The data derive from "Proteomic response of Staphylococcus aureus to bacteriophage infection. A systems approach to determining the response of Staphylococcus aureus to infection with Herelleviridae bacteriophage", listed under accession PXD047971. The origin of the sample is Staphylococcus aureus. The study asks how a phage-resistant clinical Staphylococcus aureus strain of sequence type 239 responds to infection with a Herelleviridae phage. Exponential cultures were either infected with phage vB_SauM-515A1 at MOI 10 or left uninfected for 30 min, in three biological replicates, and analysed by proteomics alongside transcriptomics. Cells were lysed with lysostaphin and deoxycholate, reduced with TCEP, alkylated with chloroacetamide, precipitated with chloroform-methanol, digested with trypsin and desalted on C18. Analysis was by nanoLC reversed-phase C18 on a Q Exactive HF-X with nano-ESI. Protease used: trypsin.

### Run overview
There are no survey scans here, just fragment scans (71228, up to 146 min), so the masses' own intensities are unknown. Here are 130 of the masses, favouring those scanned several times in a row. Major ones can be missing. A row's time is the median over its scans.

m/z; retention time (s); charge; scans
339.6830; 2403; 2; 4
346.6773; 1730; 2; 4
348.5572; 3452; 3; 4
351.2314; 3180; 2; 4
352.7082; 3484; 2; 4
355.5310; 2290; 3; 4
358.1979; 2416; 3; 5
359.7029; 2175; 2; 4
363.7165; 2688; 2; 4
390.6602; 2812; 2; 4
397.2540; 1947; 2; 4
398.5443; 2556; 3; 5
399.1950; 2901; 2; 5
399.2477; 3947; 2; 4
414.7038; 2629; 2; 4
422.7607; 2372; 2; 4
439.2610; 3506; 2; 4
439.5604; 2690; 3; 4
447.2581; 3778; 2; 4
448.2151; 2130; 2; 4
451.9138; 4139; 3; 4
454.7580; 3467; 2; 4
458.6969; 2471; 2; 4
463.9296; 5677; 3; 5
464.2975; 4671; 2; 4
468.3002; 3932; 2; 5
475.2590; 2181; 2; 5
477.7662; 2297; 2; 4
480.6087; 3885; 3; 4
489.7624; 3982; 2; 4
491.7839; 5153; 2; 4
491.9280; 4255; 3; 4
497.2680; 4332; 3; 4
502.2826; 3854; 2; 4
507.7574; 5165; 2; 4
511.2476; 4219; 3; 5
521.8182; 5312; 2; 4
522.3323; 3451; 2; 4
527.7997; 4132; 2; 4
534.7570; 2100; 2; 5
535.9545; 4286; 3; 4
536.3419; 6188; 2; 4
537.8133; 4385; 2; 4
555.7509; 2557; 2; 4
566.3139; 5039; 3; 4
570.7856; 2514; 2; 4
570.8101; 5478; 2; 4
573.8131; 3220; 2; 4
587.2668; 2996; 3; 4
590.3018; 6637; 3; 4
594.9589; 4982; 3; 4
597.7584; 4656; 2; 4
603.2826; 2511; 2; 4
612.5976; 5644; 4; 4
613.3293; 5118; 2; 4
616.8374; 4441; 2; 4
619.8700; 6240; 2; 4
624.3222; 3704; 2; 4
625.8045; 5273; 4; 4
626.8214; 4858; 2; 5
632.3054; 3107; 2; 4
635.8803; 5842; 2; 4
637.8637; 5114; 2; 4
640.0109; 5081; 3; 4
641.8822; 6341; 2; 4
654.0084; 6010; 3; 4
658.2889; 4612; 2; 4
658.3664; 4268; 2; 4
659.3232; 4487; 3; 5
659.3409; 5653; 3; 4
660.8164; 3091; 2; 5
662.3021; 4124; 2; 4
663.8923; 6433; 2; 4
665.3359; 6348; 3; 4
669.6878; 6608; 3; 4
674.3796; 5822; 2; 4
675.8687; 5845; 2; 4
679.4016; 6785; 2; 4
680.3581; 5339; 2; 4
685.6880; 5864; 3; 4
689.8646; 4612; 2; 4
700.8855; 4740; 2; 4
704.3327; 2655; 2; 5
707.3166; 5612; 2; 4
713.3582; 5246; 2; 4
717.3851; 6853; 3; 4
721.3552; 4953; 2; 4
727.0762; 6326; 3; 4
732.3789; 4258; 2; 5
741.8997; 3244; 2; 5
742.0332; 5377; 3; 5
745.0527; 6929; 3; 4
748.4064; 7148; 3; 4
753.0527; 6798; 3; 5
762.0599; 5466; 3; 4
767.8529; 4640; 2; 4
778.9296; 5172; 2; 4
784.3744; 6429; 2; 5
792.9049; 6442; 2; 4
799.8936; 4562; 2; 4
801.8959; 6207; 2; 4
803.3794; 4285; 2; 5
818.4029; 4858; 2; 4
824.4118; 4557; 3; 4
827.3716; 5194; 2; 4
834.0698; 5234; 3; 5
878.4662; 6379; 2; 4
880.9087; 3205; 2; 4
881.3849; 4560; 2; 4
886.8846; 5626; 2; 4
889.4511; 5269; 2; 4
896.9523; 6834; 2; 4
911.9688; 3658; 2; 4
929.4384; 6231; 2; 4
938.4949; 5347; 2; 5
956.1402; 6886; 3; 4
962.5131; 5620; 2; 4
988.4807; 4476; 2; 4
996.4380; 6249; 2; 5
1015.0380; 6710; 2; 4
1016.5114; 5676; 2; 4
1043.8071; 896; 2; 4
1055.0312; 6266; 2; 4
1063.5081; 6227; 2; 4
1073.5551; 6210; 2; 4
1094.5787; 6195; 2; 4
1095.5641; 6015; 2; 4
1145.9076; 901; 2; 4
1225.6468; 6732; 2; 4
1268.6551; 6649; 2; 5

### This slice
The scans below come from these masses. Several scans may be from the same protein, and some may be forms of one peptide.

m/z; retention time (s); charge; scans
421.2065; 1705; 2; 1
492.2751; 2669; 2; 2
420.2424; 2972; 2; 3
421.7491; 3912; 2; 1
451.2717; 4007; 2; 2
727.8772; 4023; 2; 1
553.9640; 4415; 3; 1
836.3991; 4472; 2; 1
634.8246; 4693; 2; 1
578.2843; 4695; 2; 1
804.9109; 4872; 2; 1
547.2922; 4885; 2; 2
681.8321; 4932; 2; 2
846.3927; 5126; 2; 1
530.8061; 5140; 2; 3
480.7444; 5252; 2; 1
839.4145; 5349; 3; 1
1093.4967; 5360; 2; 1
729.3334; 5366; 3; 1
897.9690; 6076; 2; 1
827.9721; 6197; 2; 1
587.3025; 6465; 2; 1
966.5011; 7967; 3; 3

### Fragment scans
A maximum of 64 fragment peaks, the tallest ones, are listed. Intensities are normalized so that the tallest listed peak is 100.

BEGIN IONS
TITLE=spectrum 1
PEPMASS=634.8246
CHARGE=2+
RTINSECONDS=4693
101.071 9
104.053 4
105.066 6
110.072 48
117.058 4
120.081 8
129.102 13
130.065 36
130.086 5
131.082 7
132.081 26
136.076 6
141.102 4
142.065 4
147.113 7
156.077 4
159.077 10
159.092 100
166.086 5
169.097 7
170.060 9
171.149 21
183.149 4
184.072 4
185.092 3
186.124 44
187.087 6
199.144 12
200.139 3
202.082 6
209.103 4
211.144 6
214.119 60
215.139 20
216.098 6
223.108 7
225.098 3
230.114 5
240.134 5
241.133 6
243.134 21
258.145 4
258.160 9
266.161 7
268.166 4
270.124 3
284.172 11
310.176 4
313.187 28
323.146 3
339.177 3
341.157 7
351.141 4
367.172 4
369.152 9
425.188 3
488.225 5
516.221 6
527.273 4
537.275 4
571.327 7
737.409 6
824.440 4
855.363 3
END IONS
Fragment matches: {"y1": 147.113, "y2": 284.172, "y4": 527.273, "y6": 737.409, "y7": 824.440, "b2": 243.134, "y1-18": 129.102, "y1-17": 130.086, "y2-18": 266.161, "a2": 215.139, "internal PLG": 268.166, "imm M": 104.053, "imm H": 110.072, "imm W": 159.092}
Sequences that fit: {"IEMASPLGWHK": "75%"}

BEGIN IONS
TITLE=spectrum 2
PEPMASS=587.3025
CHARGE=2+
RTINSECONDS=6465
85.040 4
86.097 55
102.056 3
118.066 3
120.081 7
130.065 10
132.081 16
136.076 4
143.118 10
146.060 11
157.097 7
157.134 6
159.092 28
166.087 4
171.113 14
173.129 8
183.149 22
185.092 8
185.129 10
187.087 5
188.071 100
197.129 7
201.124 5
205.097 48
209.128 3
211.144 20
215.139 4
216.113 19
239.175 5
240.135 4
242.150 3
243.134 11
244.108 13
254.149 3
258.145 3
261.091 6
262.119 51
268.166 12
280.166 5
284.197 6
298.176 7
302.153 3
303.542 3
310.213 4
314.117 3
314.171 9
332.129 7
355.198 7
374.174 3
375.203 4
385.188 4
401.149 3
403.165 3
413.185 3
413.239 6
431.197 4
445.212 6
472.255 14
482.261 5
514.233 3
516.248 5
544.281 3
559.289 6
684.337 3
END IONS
Fragment matches: {"y1": 205.097, "y2": 262.119, "y3": 375.203, "y4": 472.255, "y5": 559.289, "b2": 171.113, "b3": 284.197, "b4": 413.239, "b5": 544.281, "y1-18": 187.087, "y2-18": 244.108, "b7-18": 684.337, "a2": 143.118, "internal PLG": 268.166, "internal SPL-18": 280.166, "internal SPL": 298.176, "internal EMA-18": 314.117, "internal AIE": 314.171, "internal EMA": 332.129, "internal SPLG": 355.198, "internal IEM": 374.174, "internal AIEM": 445.212, "imm L/I": 86.097, "imm E": 102.056, "imm W": 159.092}
Sequences that fit: {"VAIEMASPLGW": "99%"}

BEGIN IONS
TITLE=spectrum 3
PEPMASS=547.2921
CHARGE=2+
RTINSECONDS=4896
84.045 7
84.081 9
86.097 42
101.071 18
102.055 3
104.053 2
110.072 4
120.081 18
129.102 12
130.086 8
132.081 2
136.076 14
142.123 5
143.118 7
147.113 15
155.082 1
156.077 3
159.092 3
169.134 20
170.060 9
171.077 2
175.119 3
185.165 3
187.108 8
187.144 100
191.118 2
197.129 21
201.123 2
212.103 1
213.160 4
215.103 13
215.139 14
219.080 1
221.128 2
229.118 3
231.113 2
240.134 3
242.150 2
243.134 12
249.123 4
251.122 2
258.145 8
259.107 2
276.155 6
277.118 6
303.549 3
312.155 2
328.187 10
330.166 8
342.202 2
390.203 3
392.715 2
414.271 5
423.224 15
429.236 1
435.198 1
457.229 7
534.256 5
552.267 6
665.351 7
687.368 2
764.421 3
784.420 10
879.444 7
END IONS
Fragment matches: {"y1": 147.113, "y2": 276.155, "y3": 423.224, "y4": 552.267, "y5": 665.351, "y6": 764.421, "y7": 879.444, "b2": 215.139, "b3": 330.166, "b4": 429.236, "y1-18": 129.102, "y1-17": 130.086, "y2-18": 258.145, "y4-18": 534.256, "b2-18": 197.129, "b3-18": 312.155, "a2": 187.144, "internal VL-28": 185.165, "internal DV-28": 187.108, "internal LD-28": 201.123, "internal VL": 213.160, "internal DV": 215.103, "internal LD": 229.118, "internal LE": 243.134, "internal EF-28": 249.123, "internal EF-18": 259.107, "internal EF": 277.118, "internal LDV": 328.187, "internal VLE": 342.202, "internal LEF": 390.203, "internal DVLE": 457.229, "imm E-18": 84.045, "imm K-17": 84.081, "imm L/I": 86.097, "imm E": 102.055, "imm F": 120.081}
Sequences that fit: {"TLDVLEFEK": "99%"}

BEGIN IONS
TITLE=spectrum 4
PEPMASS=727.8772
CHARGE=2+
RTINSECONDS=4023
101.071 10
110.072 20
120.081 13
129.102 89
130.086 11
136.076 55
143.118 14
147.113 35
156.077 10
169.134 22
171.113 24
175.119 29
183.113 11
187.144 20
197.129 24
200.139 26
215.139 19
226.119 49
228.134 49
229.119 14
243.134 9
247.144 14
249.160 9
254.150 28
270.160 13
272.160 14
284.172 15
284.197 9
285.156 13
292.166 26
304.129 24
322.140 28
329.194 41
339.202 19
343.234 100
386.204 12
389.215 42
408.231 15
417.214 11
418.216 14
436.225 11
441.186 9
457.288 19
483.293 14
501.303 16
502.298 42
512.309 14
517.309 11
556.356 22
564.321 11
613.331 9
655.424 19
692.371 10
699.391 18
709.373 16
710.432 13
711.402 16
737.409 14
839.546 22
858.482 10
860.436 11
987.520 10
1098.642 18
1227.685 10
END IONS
Fragment matches: {"y1": 147.113, "y2": 284.172, "y6": 737.409, "b2": 171.113, "b3": 284.197, "y1-18": 129.102, "y1-17": 130.086, "a2": 143.118, "imm H": 110.072}
Sequences that fit: {"VAIEM[Oxidation]ASPLGWHK": "90%"}

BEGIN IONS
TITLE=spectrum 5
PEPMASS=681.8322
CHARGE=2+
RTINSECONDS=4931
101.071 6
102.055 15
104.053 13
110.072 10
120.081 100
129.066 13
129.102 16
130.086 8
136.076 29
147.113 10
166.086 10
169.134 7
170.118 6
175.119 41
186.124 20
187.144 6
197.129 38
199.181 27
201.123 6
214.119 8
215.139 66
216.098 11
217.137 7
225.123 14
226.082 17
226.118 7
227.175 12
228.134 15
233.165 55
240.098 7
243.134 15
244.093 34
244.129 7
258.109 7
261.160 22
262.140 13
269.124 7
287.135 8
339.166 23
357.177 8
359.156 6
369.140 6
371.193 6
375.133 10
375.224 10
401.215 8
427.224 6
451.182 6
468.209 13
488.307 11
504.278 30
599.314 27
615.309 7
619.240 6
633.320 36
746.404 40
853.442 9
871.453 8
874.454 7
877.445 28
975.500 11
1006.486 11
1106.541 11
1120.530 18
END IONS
Fragment matches: {"y1": 175.119, "y4": 504.278, "y5": 633.320, "y6": 746.404, "y7": 877.445, "y8": 1006.486, "y9": 1120.530, "b2": 243.134, "b3": 357.177, "y2-17": 287.135, "y5-18": 615.309, "b2-18": 225.123, "b3-18": 339.166, "b4-18": 468.209, "a1": 102.055, "a2": 215.139, "internal NEM": 375.133, "imm M": 104.053}
Sequences that fit: {"EINEMIESLER": "99%"}

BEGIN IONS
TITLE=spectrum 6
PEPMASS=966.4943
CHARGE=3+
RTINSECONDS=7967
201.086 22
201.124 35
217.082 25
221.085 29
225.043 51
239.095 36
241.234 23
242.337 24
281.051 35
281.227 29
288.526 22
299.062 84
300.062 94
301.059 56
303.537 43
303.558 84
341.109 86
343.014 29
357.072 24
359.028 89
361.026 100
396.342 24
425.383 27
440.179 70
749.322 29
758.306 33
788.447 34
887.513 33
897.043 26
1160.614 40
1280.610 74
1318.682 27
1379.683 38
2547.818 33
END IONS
Fragment matches: {"y8": 788.447, "y9": 887.513, "y12": 1160.614, "y14": 1318.682, "b2": 201.124}
Sequences that fit: {"TVYGSEETPEFLLLASGSEVSLAVEAAK": "60%"}

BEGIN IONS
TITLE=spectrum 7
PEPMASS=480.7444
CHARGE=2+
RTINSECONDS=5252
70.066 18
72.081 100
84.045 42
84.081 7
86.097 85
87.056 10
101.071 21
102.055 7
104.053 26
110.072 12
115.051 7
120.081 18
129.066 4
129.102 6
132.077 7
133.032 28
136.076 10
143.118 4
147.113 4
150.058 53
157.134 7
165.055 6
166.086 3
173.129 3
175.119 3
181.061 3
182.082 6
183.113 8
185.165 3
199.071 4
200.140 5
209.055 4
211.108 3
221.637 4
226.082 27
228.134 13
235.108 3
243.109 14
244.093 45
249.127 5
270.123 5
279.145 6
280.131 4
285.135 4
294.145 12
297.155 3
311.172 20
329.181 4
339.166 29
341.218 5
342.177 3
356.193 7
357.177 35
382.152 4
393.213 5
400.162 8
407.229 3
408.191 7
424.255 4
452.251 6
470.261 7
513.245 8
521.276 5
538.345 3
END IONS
Fragment matches: {"y1": 150.058, "y2": 249.127, "b2": 244.093, "b3": 357.177, "b4": 470.261, "b2-18": 226.082, "b3-18": 339.166, "b4-18": 452.251, "a1": 102.055, "a3": 329.181, "internal NI-28": 200.140, "internal NI": 228.134, "internal NQ": 243.109, "internal NIL": 341.218, "internal NQV": 342.177, "internal LNQ": 356.193, "imm V": 72.081, "imm E-18": 84.045, "imm L/I": 86.097, "imm N": 87.056, "imm Q": 101.071, "imm M": 104.053}
Sequences that fit: {"ENILNQVM": "95%"}

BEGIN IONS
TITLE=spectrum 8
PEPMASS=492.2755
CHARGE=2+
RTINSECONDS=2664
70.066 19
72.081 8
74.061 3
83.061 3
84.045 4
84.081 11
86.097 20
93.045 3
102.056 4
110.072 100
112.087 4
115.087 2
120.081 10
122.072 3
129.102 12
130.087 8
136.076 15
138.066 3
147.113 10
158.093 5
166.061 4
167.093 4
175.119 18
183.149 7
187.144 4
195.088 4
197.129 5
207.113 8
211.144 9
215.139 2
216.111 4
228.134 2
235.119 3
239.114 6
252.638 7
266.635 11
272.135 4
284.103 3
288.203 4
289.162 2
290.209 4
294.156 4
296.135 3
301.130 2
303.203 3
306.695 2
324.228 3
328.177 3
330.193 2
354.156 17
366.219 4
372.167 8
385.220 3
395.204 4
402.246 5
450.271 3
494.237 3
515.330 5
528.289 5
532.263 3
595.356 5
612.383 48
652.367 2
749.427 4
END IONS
Fragment matches: {"y1": 175.119, "y2": 289.162, "y3": 402.246, "y4": 515.330, "y5": 612.383, "y5^2": 306.695, "b3": 372.167, "y1-17": 158.093, "y2-17": 272.135, "y3-17": 385.220, "y5-17": 595.356, "b3-18": 354.156, "a2": 207.113, "internal PL-28": 183.149, "internal PL": 211.144, "internal LN": 228.134, "internal HP": 235.119, "internal YH": 301.130, "internal PLL": 324.228, "imm P": 70.066, "imm L/I": 86.097, "imm H": 110.072, "imm R-17": 112.087, "imm Y": 136.076}
Sequences that fit: {"AYHPLLNR": "99%"}

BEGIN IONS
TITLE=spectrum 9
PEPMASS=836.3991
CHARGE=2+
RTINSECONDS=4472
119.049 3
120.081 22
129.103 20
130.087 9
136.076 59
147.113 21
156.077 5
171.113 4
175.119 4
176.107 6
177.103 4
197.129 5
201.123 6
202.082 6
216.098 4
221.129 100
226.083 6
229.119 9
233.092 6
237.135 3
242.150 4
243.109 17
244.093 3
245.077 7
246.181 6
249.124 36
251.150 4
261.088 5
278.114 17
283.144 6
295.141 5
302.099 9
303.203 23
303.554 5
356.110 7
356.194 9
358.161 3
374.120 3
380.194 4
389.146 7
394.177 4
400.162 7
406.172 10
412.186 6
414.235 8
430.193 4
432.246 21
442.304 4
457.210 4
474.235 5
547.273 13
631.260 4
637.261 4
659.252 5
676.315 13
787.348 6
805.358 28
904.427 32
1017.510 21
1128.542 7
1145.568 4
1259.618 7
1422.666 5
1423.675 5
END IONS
Fragment matches: {"y1": 147.113, "y2": 246.181, "y3": 303.203, "y4": 432.246, "y5": 547.273, "y6": 676.315, "y7": 805.358, "y8": 904.427, "y9": 1017.510, "y10": 1145.568, "y11": 1259.618, "y12": 1422.666, "b2": 249.124, "b3": 412.186, "y1-18": 129.103, "y1-17": 130.087, "y4-18": 414.235, "y7-18": 787.348, "y10-17": 1128.542, "b3-18": 394.177, "b5-17": 637.261, "a2": 221.129, "internal VE-28": 201.123, "internal VE": 229.119, "internal QL": 242.150, "internal NQ": 243.109, "internal ED": 245.077, "internal YN": 278.114, "internal DEG": 302.099, "internal EED-18": 356.110, "internal NQL": 356.194, "internal VEE": 358.161, "internal EED": 374.120, "internal YNQ": 406.172, "imm F": 120.081, "imm Y": 136.076, "y12 13C": 1423.675}
Sequences that fit: {"TFYNQLVEEDEGVK as its M+1 isotope": "99%"}

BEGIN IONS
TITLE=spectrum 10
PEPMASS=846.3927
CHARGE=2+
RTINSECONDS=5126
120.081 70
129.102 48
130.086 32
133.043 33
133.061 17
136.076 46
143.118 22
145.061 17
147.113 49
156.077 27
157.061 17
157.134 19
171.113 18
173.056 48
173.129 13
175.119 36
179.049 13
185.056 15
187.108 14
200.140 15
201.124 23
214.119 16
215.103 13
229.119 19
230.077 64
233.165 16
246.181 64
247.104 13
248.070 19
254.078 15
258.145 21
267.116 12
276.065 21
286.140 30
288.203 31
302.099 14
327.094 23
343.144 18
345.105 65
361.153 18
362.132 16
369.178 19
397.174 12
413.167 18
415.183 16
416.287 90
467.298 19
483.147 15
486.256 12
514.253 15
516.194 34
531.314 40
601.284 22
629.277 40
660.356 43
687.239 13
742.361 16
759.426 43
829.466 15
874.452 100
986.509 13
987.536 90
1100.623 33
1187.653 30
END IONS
Fragment matches: {"y1": 147.113, "y2": 246.181, "y4": 416.287, "y5": 531.314, "y6": 660.356, "y7": 759.426, "y8": 874.452, "y9": 987.536, "y10": 1100.623, "y11": 1187.653, "b2": 173.056, "b3": 230.077, "b4": 345.105, "y1-18": 129.102, "y1-17": 130.086, "b4-18": 327.094, "b7-18": 687.239, "a2": 145.061, "internal GI-28": 143.118, "internal GI": 171.113, "internal SL-28": 173.129, "internal DV-28": 187.108, "internal SL": 201.124, "internal DV": 215.103, "internal ID": 229.119, "internal C[Carbamidomethyl]S": 248.070, "internal DC[Carbamidomethyl]": 276.065, "internal DGI": 286.140, "internal EDG": 302.099, "internal C[Carbamidomethyl]SL-18": 343.144, "internal C[Carbamidomethyl]SL": 361.153, "internal EDGI": 415.183, "imm C(cam)": 133.043}
Sequences that fit: {"DGGDC[Carbamidomethyl]SLIDVEDGIVK": "99%"}

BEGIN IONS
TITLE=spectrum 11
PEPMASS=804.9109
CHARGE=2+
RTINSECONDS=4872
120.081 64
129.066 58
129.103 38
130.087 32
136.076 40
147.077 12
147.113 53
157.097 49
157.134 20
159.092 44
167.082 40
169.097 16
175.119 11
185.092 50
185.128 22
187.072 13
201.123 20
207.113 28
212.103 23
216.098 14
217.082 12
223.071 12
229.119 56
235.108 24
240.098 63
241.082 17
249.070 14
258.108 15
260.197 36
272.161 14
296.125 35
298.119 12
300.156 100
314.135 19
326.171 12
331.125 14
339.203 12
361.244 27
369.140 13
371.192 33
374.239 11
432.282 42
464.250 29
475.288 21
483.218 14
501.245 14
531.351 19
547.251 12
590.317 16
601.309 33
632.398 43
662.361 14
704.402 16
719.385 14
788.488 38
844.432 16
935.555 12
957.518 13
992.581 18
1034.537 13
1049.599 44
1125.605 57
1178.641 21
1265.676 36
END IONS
Fragment matches: {"y1": 147.113, "y2": 260.197, "y3": 361.244, "y4": 432.282, "y5": 531.351, "y6": 632.398, "y8": 788.488, "y9": 935.555, "y10": 992.581, "y11": 1049.599, "y12": 1178.641, "y13": 1265.676, "y1-18": 129.103, "y1-17": 130.087, "internal TVA": 272.161, "internal PSE-18": 296.125, "internal PSE": 314.135, "internal SEGG": 331.125, "imm F": 120.081}
Sequences that fit: {"GGMPSEGGFGVTVATLK as its M+1 isotope": "98%"}

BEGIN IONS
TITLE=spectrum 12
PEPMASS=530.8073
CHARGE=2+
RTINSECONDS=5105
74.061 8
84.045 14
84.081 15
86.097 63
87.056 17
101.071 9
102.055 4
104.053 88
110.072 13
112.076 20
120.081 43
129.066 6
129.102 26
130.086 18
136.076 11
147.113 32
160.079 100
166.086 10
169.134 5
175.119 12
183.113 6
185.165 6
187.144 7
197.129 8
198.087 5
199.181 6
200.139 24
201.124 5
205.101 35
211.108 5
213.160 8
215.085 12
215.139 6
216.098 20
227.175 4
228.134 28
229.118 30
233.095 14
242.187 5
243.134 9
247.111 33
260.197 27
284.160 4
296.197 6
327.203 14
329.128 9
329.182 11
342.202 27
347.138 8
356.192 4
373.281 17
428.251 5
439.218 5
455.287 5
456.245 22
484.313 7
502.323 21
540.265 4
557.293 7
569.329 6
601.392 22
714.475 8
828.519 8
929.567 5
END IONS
Fragment matches: {"y1": 147.113, "y2": 260.197, "y3": 373.281, "y4": 502.323, "y5": 601.392, "y6": 714.475, "y7": 828.519, "y8": 929.567, "b2": 233.095, "b3": 347.138, "y1-18": 129.102, "y1-17": 130.086, "y2-18": 242.187, "y4-18": 484.313, "b2-18": 215.085, "b3-18": 329.128, "a2": 205.101, "internal NIV": 327.203, "internal TNI": 329.182, "internal IVE": 342.202, "internal TNIV": 428.251, "internal IVEI": 455.287, "internal NIVE": 456.245, "imm T": 74.061, "imm E-18": 84.045, "imm K-17": 84.081, "imm L/I": 86.097, "imm N": 87.056, "imm E": 102.055, "imm M": 104.053}
Sequences that fit: {"MTNIVEILK": "99%"}

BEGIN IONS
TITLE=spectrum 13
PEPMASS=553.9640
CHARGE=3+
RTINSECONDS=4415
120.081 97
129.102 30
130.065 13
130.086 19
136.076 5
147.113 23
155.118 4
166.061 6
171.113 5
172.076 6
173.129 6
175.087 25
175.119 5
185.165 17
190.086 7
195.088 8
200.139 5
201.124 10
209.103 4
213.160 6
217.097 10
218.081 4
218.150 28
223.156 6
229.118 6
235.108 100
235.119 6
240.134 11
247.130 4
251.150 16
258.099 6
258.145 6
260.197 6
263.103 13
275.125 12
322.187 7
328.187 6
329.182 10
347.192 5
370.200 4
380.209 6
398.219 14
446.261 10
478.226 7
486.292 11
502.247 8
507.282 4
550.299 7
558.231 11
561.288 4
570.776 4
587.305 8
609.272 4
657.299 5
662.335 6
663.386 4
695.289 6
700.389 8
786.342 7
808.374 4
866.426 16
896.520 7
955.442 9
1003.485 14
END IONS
Fragment matches: {"y1": 147.113, "y2": 260.197, "y4": 486.292, "b2": 171.113, "b3": 258.145, "y1-18": 129.102, "y1-17": 130.086, "b3-18": 240.134, "imm Y": 136.076}
Sequences that fit: {"IGSLVMATTHYPELK": "90%"}

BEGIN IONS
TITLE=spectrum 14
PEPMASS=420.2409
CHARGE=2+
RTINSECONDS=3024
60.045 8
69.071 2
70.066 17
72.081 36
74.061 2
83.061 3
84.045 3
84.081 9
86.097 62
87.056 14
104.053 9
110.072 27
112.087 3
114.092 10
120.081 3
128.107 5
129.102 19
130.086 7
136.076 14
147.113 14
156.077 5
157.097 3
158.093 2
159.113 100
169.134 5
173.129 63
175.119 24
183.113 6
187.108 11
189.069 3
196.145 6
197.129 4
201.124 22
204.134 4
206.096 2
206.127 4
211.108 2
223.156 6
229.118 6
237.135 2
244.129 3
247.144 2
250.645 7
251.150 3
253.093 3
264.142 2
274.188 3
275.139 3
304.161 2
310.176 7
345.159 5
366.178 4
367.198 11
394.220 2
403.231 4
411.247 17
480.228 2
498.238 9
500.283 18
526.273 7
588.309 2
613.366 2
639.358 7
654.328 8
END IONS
Fragment matches: {"y1": 175.119, "y2": 274.188, "y3": 411.247, "y4": 526.273, "y5": 639.358, "b2": 201.124, "y1-17": 158.093, "y3-17": 394.220, "b2-18": 183.113, "a1": 60.045, "a2": 173.129, "internal LD": 229.118, "internal HV": 237.135, "internal DH": 253.093, "internal LDH": 366.178, "imm V": 72.081, "imm L/I": 86.097, "imm H": 110.072, "imm R-17": 112.087}
Sequences that fit: {"SILDHVR": "98%"}

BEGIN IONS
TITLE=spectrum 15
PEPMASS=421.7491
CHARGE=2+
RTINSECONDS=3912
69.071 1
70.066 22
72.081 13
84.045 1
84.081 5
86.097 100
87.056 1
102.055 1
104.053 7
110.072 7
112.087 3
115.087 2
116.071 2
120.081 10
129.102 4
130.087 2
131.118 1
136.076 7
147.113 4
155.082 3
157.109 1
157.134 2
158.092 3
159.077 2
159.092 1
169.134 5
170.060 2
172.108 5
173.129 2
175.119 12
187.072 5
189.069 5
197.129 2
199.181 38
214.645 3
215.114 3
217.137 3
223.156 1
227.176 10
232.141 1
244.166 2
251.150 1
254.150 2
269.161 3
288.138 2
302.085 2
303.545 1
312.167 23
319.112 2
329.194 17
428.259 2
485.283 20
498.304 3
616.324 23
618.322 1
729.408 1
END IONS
Fragment matches: {"y1": 175.119, "y2": 232.141, "y3": 329.194, "y4": 428.259, "y5": 485.283, "y6": 616.324, "y7": 729.408, "b2": 227.176, "y1-18": 157.109, "y1-17": 158.092, "y2-17": 215.114, "y3-17": 312.167, "a2": 199.181, "internal PG": 155.082, "internal VP-28": 169.134, "internal MG": 189.069, "internal VP": 197.129, "internal GVP": 254.150, "internal MGV": 288.138, "imm P": 70.066, "imm V": 72.081, "imm L/I": 86.097, "imm M": 104.053, "imm R-17": 112.087}
Sequences that fit: {"LLMGVPGR": "99%"}

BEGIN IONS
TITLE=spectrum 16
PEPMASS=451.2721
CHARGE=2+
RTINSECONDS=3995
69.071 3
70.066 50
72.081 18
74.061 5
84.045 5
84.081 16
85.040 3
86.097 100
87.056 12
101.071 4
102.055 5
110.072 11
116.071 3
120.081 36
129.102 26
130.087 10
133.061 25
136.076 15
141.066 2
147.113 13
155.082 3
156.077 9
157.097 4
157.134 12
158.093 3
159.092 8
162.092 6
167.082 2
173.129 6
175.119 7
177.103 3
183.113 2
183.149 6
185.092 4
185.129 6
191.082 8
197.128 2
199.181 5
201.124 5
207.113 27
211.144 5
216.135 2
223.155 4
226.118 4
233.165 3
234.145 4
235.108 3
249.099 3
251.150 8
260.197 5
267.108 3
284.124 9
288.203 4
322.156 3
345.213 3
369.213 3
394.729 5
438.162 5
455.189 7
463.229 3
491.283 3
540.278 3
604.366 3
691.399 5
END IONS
Fragment matches: {"y1": 147.113, "y2": 234.145, "y5": 491.283, "y6": 604.366, "y7": 691.399, "y8^2": 394.729, "b2": 211.144, "y1-18": 129.102, "y1-17": 130.087, "y2-18": 216.135, "a2": 183.149, "imm P": 70.066, "imm K-17": 84.081, "imm L/I": 86.097}
Sequences that fit: {"LPSLSGLSK": "99%"}

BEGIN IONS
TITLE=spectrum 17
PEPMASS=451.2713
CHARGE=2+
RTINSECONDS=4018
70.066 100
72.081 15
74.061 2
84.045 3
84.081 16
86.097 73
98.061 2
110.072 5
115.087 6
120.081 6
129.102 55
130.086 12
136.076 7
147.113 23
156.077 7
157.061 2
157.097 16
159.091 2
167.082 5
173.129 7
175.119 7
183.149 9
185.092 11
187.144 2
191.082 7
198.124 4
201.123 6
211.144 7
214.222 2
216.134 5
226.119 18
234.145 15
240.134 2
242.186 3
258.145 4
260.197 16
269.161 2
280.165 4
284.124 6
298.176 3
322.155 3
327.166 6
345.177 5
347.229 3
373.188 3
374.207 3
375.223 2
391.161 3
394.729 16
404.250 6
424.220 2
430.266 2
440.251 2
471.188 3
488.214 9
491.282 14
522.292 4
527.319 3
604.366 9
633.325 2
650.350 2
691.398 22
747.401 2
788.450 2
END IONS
Same precursor as scan 16 and at about the same time. Shared peaks include scan 16's b2, y1, y2, y5, y6, y7 and y8^2.
Fragment matches: {"y1": 147.113, "y2": 234.145, "y3": 347.229, "y4": 404.250, "y5": 491.282, "y6": 604.366, "y7": 691.398, "y8": 788.450, "y8^2": 394.729, "b2": 211.144, "b3": 298.176, "y1-18": 129.102, "y1-17": 130.086, "y2-18": 216.134, "b3-18": 280.165, "a2": 183.149, "internal PS-28": 157.097, "internal PS-18": 167.082, "internal SL-28": 173.129, "internal PS": 185.092, "internal SL": 201.123, "internal LSG-18": 240.134, "internal LSG": 258.145, "internal SLSG": 345.177, "imm P": 70.066, "imm K-17": 84.081, "imm L/I": 86.097}
Sequences that fit: {"LPSLSGLSK": "99%"}

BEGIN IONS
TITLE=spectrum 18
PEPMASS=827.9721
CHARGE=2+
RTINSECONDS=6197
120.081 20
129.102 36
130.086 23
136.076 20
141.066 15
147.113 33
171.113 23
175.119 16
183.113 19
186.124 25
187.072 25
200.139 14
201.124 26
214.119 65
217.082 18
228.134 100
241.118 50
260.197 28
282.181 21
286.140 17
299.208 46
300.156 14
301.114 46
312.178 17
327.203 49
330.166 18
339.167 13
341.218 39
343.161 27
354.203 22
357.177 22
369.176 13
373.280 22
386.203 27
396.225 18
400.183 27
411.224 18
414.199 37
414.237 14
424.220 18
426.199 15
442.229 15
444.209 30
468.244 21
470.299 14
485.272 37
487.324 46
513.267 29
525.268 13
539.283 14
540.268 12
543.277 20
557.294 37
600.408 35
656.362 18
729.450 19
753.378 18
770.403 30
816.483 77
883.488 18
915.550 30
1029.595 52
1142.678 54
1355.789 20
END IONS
Fragment matches: {"y1": 147.113, "y2": 260.197, "y3": 373.280, "y4": 487.324, "y5": 600.408, "y6": 729.450, "y7": 816.483, "y8": 915.550, "y9": 1029.595, "y10": 1142.678, "y13": 1355.789, "b2": 187.072, "b3": 300.156, "b4": 357.177, "b5": 414.199, "b6": 513.267, "y1-18": 129.102, "y1-17": 130.086, "y4-17": 470.299, "b4-18": 339.167, "a5": 386.203, "a6": 485.272, "internal GGV": 214.119, "internal IGG": 228.134, "internal DIG": 286.140, "internal VLN": 327.203, "internal SEL": 330.166, "internal LNL": 341.218, "internal DIGG": 343.161, "internal LNVS": 414.237, "internal SELN": 444.209}
Sequences that fit: {"ADIGGVLNVSELNLIK": "99%"}

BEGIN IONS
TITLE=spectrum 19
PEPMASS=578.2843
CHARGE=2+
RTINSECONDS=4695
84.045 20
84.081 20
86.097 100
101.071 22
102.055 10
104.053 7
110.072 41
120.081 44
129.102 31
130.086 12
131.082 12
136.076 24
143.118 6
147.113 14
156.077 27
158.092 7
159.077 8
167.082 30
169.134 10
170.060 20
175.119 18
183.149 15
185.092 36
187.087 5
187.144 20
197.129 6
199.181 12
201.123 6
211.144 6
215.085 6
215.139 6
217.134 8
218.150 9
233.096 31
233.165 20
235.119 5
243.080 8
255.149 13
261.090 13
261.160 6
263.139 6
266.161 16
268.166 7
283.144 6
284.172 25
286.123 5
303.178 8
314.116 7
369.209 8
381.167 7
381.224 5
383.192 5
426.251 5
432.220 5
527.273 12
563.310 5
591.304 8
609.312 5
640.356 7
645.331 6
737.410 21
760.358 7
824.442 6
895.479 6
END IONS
Relative to scan 4, the neutral mass is about 299.19 Da lighter. Shared peaks include that scan's y1, y2 and y6.
Fragment matches: {"y1": 147.113, "y2": 284.172, "y4": 527.273, "y5": 640.356, "y6": 737.410, "y6^2": 369.209, "y7": 824.442, "y8": 895.479, "b2": 261.090, "y1-18": 129.102, "y1-17": 130.086, "y2-18": 266.161, "b2-18": 243.080, "b3-18": 314.116, "a1": 102.055, "a2": 233.096, "internal PLG": 268.166, "internal GWH": 381.167, "internal PLGWH": 591.304, "imm E-18": 84.045, "imm K-17": 84.081, "imm L/I": 86.097, "imm M": 104.053, "imm H": 110.072}
Sequences that fit: {"EMASPLGWHK": "99%"}

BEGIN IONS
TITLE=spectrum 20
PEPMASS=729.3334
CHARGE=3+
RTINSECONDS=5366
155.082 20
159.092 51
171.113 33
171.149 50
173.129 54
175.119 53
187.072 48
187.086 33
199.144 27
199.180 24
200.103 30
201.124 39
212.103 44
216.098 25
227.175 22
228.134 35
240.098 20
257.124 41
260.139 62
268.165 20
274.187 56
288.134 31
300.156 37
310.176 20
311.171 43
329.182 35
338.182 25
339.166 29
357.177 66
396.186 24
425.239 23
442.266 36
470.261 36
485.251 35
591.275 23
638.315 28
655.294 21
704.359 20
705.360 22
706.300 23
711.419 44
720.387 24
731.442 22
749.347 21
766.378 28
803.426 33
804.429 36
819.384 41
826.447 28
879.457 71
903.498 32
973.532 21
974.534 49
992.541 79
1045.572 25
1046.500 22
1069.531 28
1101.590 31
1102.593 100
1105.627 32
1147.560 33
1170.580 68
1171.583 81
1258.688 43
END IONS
Fragment matches: {"y2": 310.176, "y5": 655.294, "b2": 199.144, "b3-18": 268.165, "a2": 171.149, "imm W": 159.092}
Sequences that fit: {"VVSMPNWNAFEQQSEEYK": "60%"}
Probable second peptide in the scan: QAGVGAAVVAELSER/2 at m/z 728.89, with y1 175.119, b2 200.103, b3 257.124, y6 704.359, y7 803.426, y9 973.532, y11 1101.590

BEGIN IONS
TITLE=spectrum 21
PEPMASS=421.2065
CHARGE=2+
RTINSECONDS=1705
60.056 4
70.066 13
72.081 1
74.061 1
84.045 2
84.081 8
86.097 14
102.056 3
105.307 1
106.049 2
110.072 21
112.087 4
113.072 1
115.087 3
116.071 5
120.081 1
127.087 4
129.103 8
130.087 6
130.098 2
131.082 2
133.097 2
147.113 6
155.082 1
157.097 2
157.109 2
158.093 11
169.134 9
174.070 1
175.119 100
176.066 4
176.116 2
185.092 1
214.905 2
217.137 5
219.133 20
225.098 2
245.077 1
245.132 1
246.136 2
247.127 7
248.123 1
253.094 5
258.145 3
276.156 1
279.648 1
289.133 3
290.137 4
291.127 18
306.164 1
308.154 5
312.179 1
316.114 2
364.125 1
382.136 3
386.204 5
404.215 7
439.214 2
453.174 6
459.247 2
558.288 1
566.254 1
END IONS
Fragment matches: {"y1": 147.113, "y2": 276.156, "b2": 253.094, "b3": 382.136, "b4": 453.174, "b5": 566.254, "y1-18": 129.103, "y1-17": 130.087, "y2-18": 258.145, "b3-18": 364.125, "a2": 225.098, "imm E-18": 84.045, "imm K-17": 84.081, "imm L/I": 86.097, "imm E": 102.056, "imm H": 110.072}
Sequences that fit: {"HDEAIEK": "99%"}

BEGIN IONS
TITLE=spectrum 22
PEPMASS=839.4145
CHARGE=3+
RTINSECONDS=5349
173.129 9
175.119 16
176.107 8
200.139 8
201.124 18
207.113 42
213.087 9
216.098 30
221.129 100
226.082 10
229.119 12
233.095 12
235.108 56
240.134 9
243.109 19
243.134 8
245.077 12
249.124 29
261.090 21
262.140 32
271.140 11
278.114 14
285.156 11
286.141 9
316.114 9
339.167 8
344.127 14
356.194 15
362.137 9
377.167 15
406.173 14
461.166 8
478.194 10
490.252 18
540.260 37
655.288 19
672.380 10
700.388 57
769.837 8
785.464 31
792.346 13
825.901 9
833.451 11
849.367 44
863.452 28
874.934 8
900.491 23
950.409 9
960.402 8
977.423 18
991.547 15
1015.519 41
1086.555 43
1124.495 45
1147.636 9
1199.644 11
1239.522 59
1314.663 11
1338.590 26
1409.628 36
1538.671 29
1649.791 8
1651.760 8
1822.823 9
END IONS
Fragment matches: {"y2": 262.140, "y3": 377.167, "y4": 490.252, "y6": 700.388, "y7": 863.452, "y8": 991.547, "y10": 1147.636, "y14": 1649.791, "y15^2": 874.934, "b2": 249.124, "a2": 221.129, "internal EGV": 286.141, "internal NQL": 356.194, "internal YNQ": 406.173}
Sequences that fit: {"TFYNQLVEEDEGVKYPILDDK as its M+1 isotope": "98%"}

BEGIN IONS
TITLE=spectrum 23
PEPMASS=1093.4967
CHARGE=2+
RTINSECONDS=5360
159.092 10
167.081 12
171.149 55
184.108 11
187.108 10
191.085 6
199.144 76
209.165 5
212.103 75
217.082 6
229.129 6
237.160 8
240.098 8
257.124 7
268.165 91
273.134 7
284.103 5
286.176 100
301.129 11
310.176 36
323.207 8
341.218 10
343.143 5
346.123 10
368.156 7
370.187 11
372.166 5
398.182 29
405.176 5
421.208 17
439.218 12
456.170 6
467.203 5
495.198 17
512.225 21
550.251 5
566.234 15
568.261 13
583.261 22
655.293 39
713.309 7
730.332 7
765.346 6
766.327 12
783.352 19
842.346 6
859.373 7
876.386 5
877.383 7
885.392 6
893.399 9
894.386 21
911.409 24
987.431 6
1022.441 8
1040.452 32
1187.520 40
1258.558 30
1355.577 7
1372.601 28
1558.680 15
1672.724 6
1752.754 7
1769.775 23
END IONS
Fragment matches: {"y2": 310.176, "y3": 439.218, "y4": 568.261, "y5": 655.293, "y6": 783.352, "y7": 911.409, "y8": 1040.452, "y9": 1187.520, "y10": 1258.558, "y11": 1372.601, "y12": 1558.680, "y13": 1672.724, "y14": 1769.775, "y14^2": 885.392, "b2": 199.144, "b3": 286.176, "y3-18": 421.208, "y4-18": 550.251, "y6-18": 765.346, "y6-17": 766.327, "y7-18": 893.399, "y7-17": 894.386, "y8-18": 1022.441, "y11-17": 1355.577, "y14-17": 1752.754, "y14-18^2": 876.386, "b3-18": 268.165, "a2": 171.149, "internal PN-28": 184.108, "internal VS": 187.108, "internal PN": 212.103, "internal SE": 217.082, "internal QQ-28": 229.129, "internal QQ": 257.124, "internal NW-28": 273.134, "internal NW": 301.129, "internal MPN": 343.143, "internal SEE": 346.123, "internal WNA": 372.166, "internal PNW": 398.182, "internal FEQ": 405.176, "internal PNWN": 512.225, "internal PNWNA": 583.261, "internal PNWNAF": 730.332, "imm W": 159.092}
Sequences that fit: {"VVSMPNWNAFEQQSEEYK": "99%"}

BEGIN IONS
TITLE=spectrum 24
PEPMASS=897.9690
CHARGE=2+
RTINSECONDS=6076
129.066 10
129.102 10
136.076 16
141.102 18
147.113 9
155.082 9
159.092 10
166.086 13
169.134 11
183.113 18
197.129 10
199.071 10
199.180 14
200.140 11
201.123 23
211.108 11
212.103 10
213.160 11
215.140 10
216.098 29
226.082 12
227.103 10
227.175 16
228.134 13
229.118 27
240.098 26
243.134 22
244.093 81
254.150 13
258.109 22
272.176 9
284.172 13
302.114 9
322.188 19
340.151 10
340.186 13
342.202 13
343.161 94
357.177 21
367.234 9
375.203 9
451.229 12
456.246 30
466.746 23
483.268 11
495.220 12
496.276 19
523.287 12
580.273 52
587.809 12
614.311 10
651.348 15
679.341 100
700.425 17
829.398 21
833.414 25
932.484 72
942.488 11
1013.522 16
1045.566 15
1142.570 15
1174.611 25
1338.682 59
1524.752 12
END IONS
Fragment matches: {"y1": 166.086, "b3": 322.188, "b4": 451.229, "b5": 580.273, "b6": 679.341, "b8": 833.414, "b9": 932.484, "b9^2": 466.746, "b10": 1045.566, "b10^2": 523.287, "b11": 1174.611, "b11^2": 587.809, "y3-18": 375.203, "a6": 651.348, "internal VPG": 254.150, "internal VIE": 342.202, "internal VEQ": 357.177, "internal PGVI": 367.234, "internal HEEV": 495.220, "internal PGVIE": 496.276}
Sequences that fit: {"ALHEEVPGVIEVEQVF": "99%"}
Probable second peptide in the scan: NEVIIIATGMQGEPVEALSQMAQHK/3 at m/z 898.80, with y1 147.113, b2 244.093, y2 284.172, b3 343.161, b4 456.246, y4 483.268, y5 614.311, y7 829.398, y8 942.488, y9 1013.522, y12 1338.682, y14 1524.752

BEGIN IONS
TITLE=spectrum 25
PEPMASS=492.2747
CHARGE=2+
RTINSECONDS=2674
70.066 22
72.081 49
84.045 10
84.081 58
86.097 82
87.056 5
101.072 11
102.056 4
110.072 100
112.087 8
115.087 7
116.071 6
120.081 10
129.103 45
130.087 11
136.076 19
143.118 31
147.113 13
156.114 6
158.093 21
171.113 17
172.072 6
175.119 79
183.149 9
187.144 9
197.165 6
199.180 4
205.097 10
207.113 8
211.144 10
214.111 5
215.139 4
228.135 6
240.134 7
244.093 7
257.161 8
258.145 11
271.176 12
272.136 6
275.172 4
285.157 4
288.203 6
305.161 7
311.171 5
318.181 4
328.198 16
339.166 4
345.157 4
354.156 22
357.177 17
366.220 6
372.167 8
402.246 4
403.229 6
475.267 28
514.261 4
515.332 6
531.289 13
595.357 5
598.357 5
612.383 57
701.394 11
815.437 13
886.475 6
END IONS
Same precursor as scan 8 and at about the same time. Recurring here: scan 8's b3, y1, y3, y4 and y5.
Fragment matches: {"y1": 175.119, "y3": 402.246, "y4": 515.332, "y5": 612.383, "b3": 372.167, "y1-17": 158.093, "y2-17": 272.136, "y5-17": 595.357, "b3-18": 354.156, "a2": 207.113, "internal PL-28": 183.149, "internal PL": 211.144, "internal LN": 228.135, "imm P": 70.066, "imm L/I": 86.097, "imm N": 87.056, "imm H": 110.072, "imm R-17": 112.087, "imm Y": 136.076}
Sequences that fit: {"AYHPLLNR": "95%"}

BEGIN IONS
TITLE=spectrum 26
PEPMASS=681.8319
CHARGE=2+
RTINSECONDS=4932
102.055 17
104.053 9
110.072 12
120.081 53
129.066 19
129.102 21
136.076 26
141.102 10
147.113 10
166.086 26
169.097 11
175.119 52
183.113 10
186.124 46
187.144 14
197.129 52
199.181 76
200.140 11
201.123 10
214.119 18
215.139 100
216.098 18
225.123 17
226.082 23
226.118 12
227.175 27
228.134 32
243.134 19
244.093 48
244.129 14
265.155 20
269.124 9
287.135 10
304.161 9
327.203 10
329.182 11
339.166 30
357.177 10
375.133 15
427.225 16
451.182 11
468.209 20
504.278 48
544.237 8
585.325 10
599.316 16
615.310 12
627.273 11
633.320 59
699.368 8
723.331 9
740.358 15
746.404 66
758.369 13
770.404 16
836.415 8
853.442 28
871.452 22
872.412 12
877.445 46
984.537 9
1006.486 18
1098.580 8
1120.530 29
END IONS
Same precursor as scan 5 and at about the same time. Shared peaks include that scan's b3, y1, y4, y5, y6, y7, y8 and y9.
Fragment matches: {"y1": 175.119, "y2": 304.161, "y4": 504.278, "y5": 633.320, "y6": 746.404, "y7": 877.445, "y8": 1006.486, "y9": 1120.530, "b2": 243.134, "b3": 357.177, "y2-17": 287.135, "y5-18": 615.310, "b2-18": 225.123, "b3-18": 339.166, "b4-18": 468.209, "a1": 102.055, "a2": 215.139, "a3": 329.182, "internal NEM": 375.133, "imm M": 104.053}
Sequences that fit: {"EINEMIESLER": "99%"}

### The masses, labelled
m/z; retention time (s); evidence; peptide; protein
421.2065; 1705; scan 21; HDEAIEK; mutS2
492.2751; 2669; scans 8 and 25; AYHPLLNR; mutS2
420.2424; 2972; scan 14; SILDHVR; mutS2
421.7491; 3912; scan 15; LLMGVPGR; mutS2
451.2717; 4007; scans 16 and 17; LPSLSGLSK; mutS2
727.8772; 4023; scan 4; VAIEM[Oxidation]ASPLGWHK; tkt
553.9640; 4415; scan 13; IGSLVMATTHYPELK; mutS2
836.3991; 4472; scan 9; TFYNQLVEEDEGVK as its M+1 isotope; mutS2
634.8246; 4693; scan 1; IEMASPLGWHK (uncertain); tkt, if the peptide is right
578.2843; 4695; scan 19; EMASPLGWHK; tkt
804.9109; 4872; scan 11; GGMPSEGGFGVTVATLK as its M+1 isotope; mutS2
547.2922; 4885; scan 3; TLDVLEFEK; mutS2
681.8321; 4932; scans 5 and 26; EINEMIESLER; mutS2
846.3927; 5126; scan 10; DGGDC[Carbamidomethyl]SLIDVEDGIVK; nfuA
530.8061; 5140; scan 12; MTNIVEILK; mutS2
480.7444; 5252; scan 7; ENILNQVM; tkt
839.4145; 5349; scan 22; TFYNQLVEEDEGVKYPILDDK as its M+1 isotope; mutS2
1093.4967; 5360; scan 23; VVSMPNWNAFEQQSEEYK; tkt
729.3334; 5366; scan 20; VVSMPNWNAFEQQSEEYK (uncertain); tkt, if the peptide is right
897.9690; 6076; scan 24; ALHEEVPGVIEVEQVF; nfuA
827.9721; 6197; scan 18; ADIGGVLNVSELNLIK; mutS2
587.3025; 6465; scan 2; VAIEMASPLGW; tkt
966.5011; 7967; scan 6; TVYGSEETPEFLLLASGSEVSLAVEAAK (uncertain); tkt, if the peptide is right

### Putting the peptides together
- Scans 2, 4, 7, 19 and 23: 5 peptides of Transketolase (tkt, P66962). These scans cover residues 580-597, 609-621 and 653-660 of its 662 residues. Scans 1, 6 and 20 may belong here too.
- Scans 3, 5, 8, 9, 11, 12, 13, 14, 15, 16, 17, 18, 21, 22, 25 and 26: 13 peptides of Endonuclease MutS2 (mutS2, P65495). These scans cover residues 5-13, 62-70, 78-93, 104-124, 243-249, 308-315, 397-405, 433-439, 441-455, 482-489, 519-529 and 766-782 of its 782 residues.
- Scans 10 and 24: 2 peptides of NifU family protein (nfuA, A0A0D1J5Y0). These scans cover residues 26-41 and 65-80 of its 80 residues.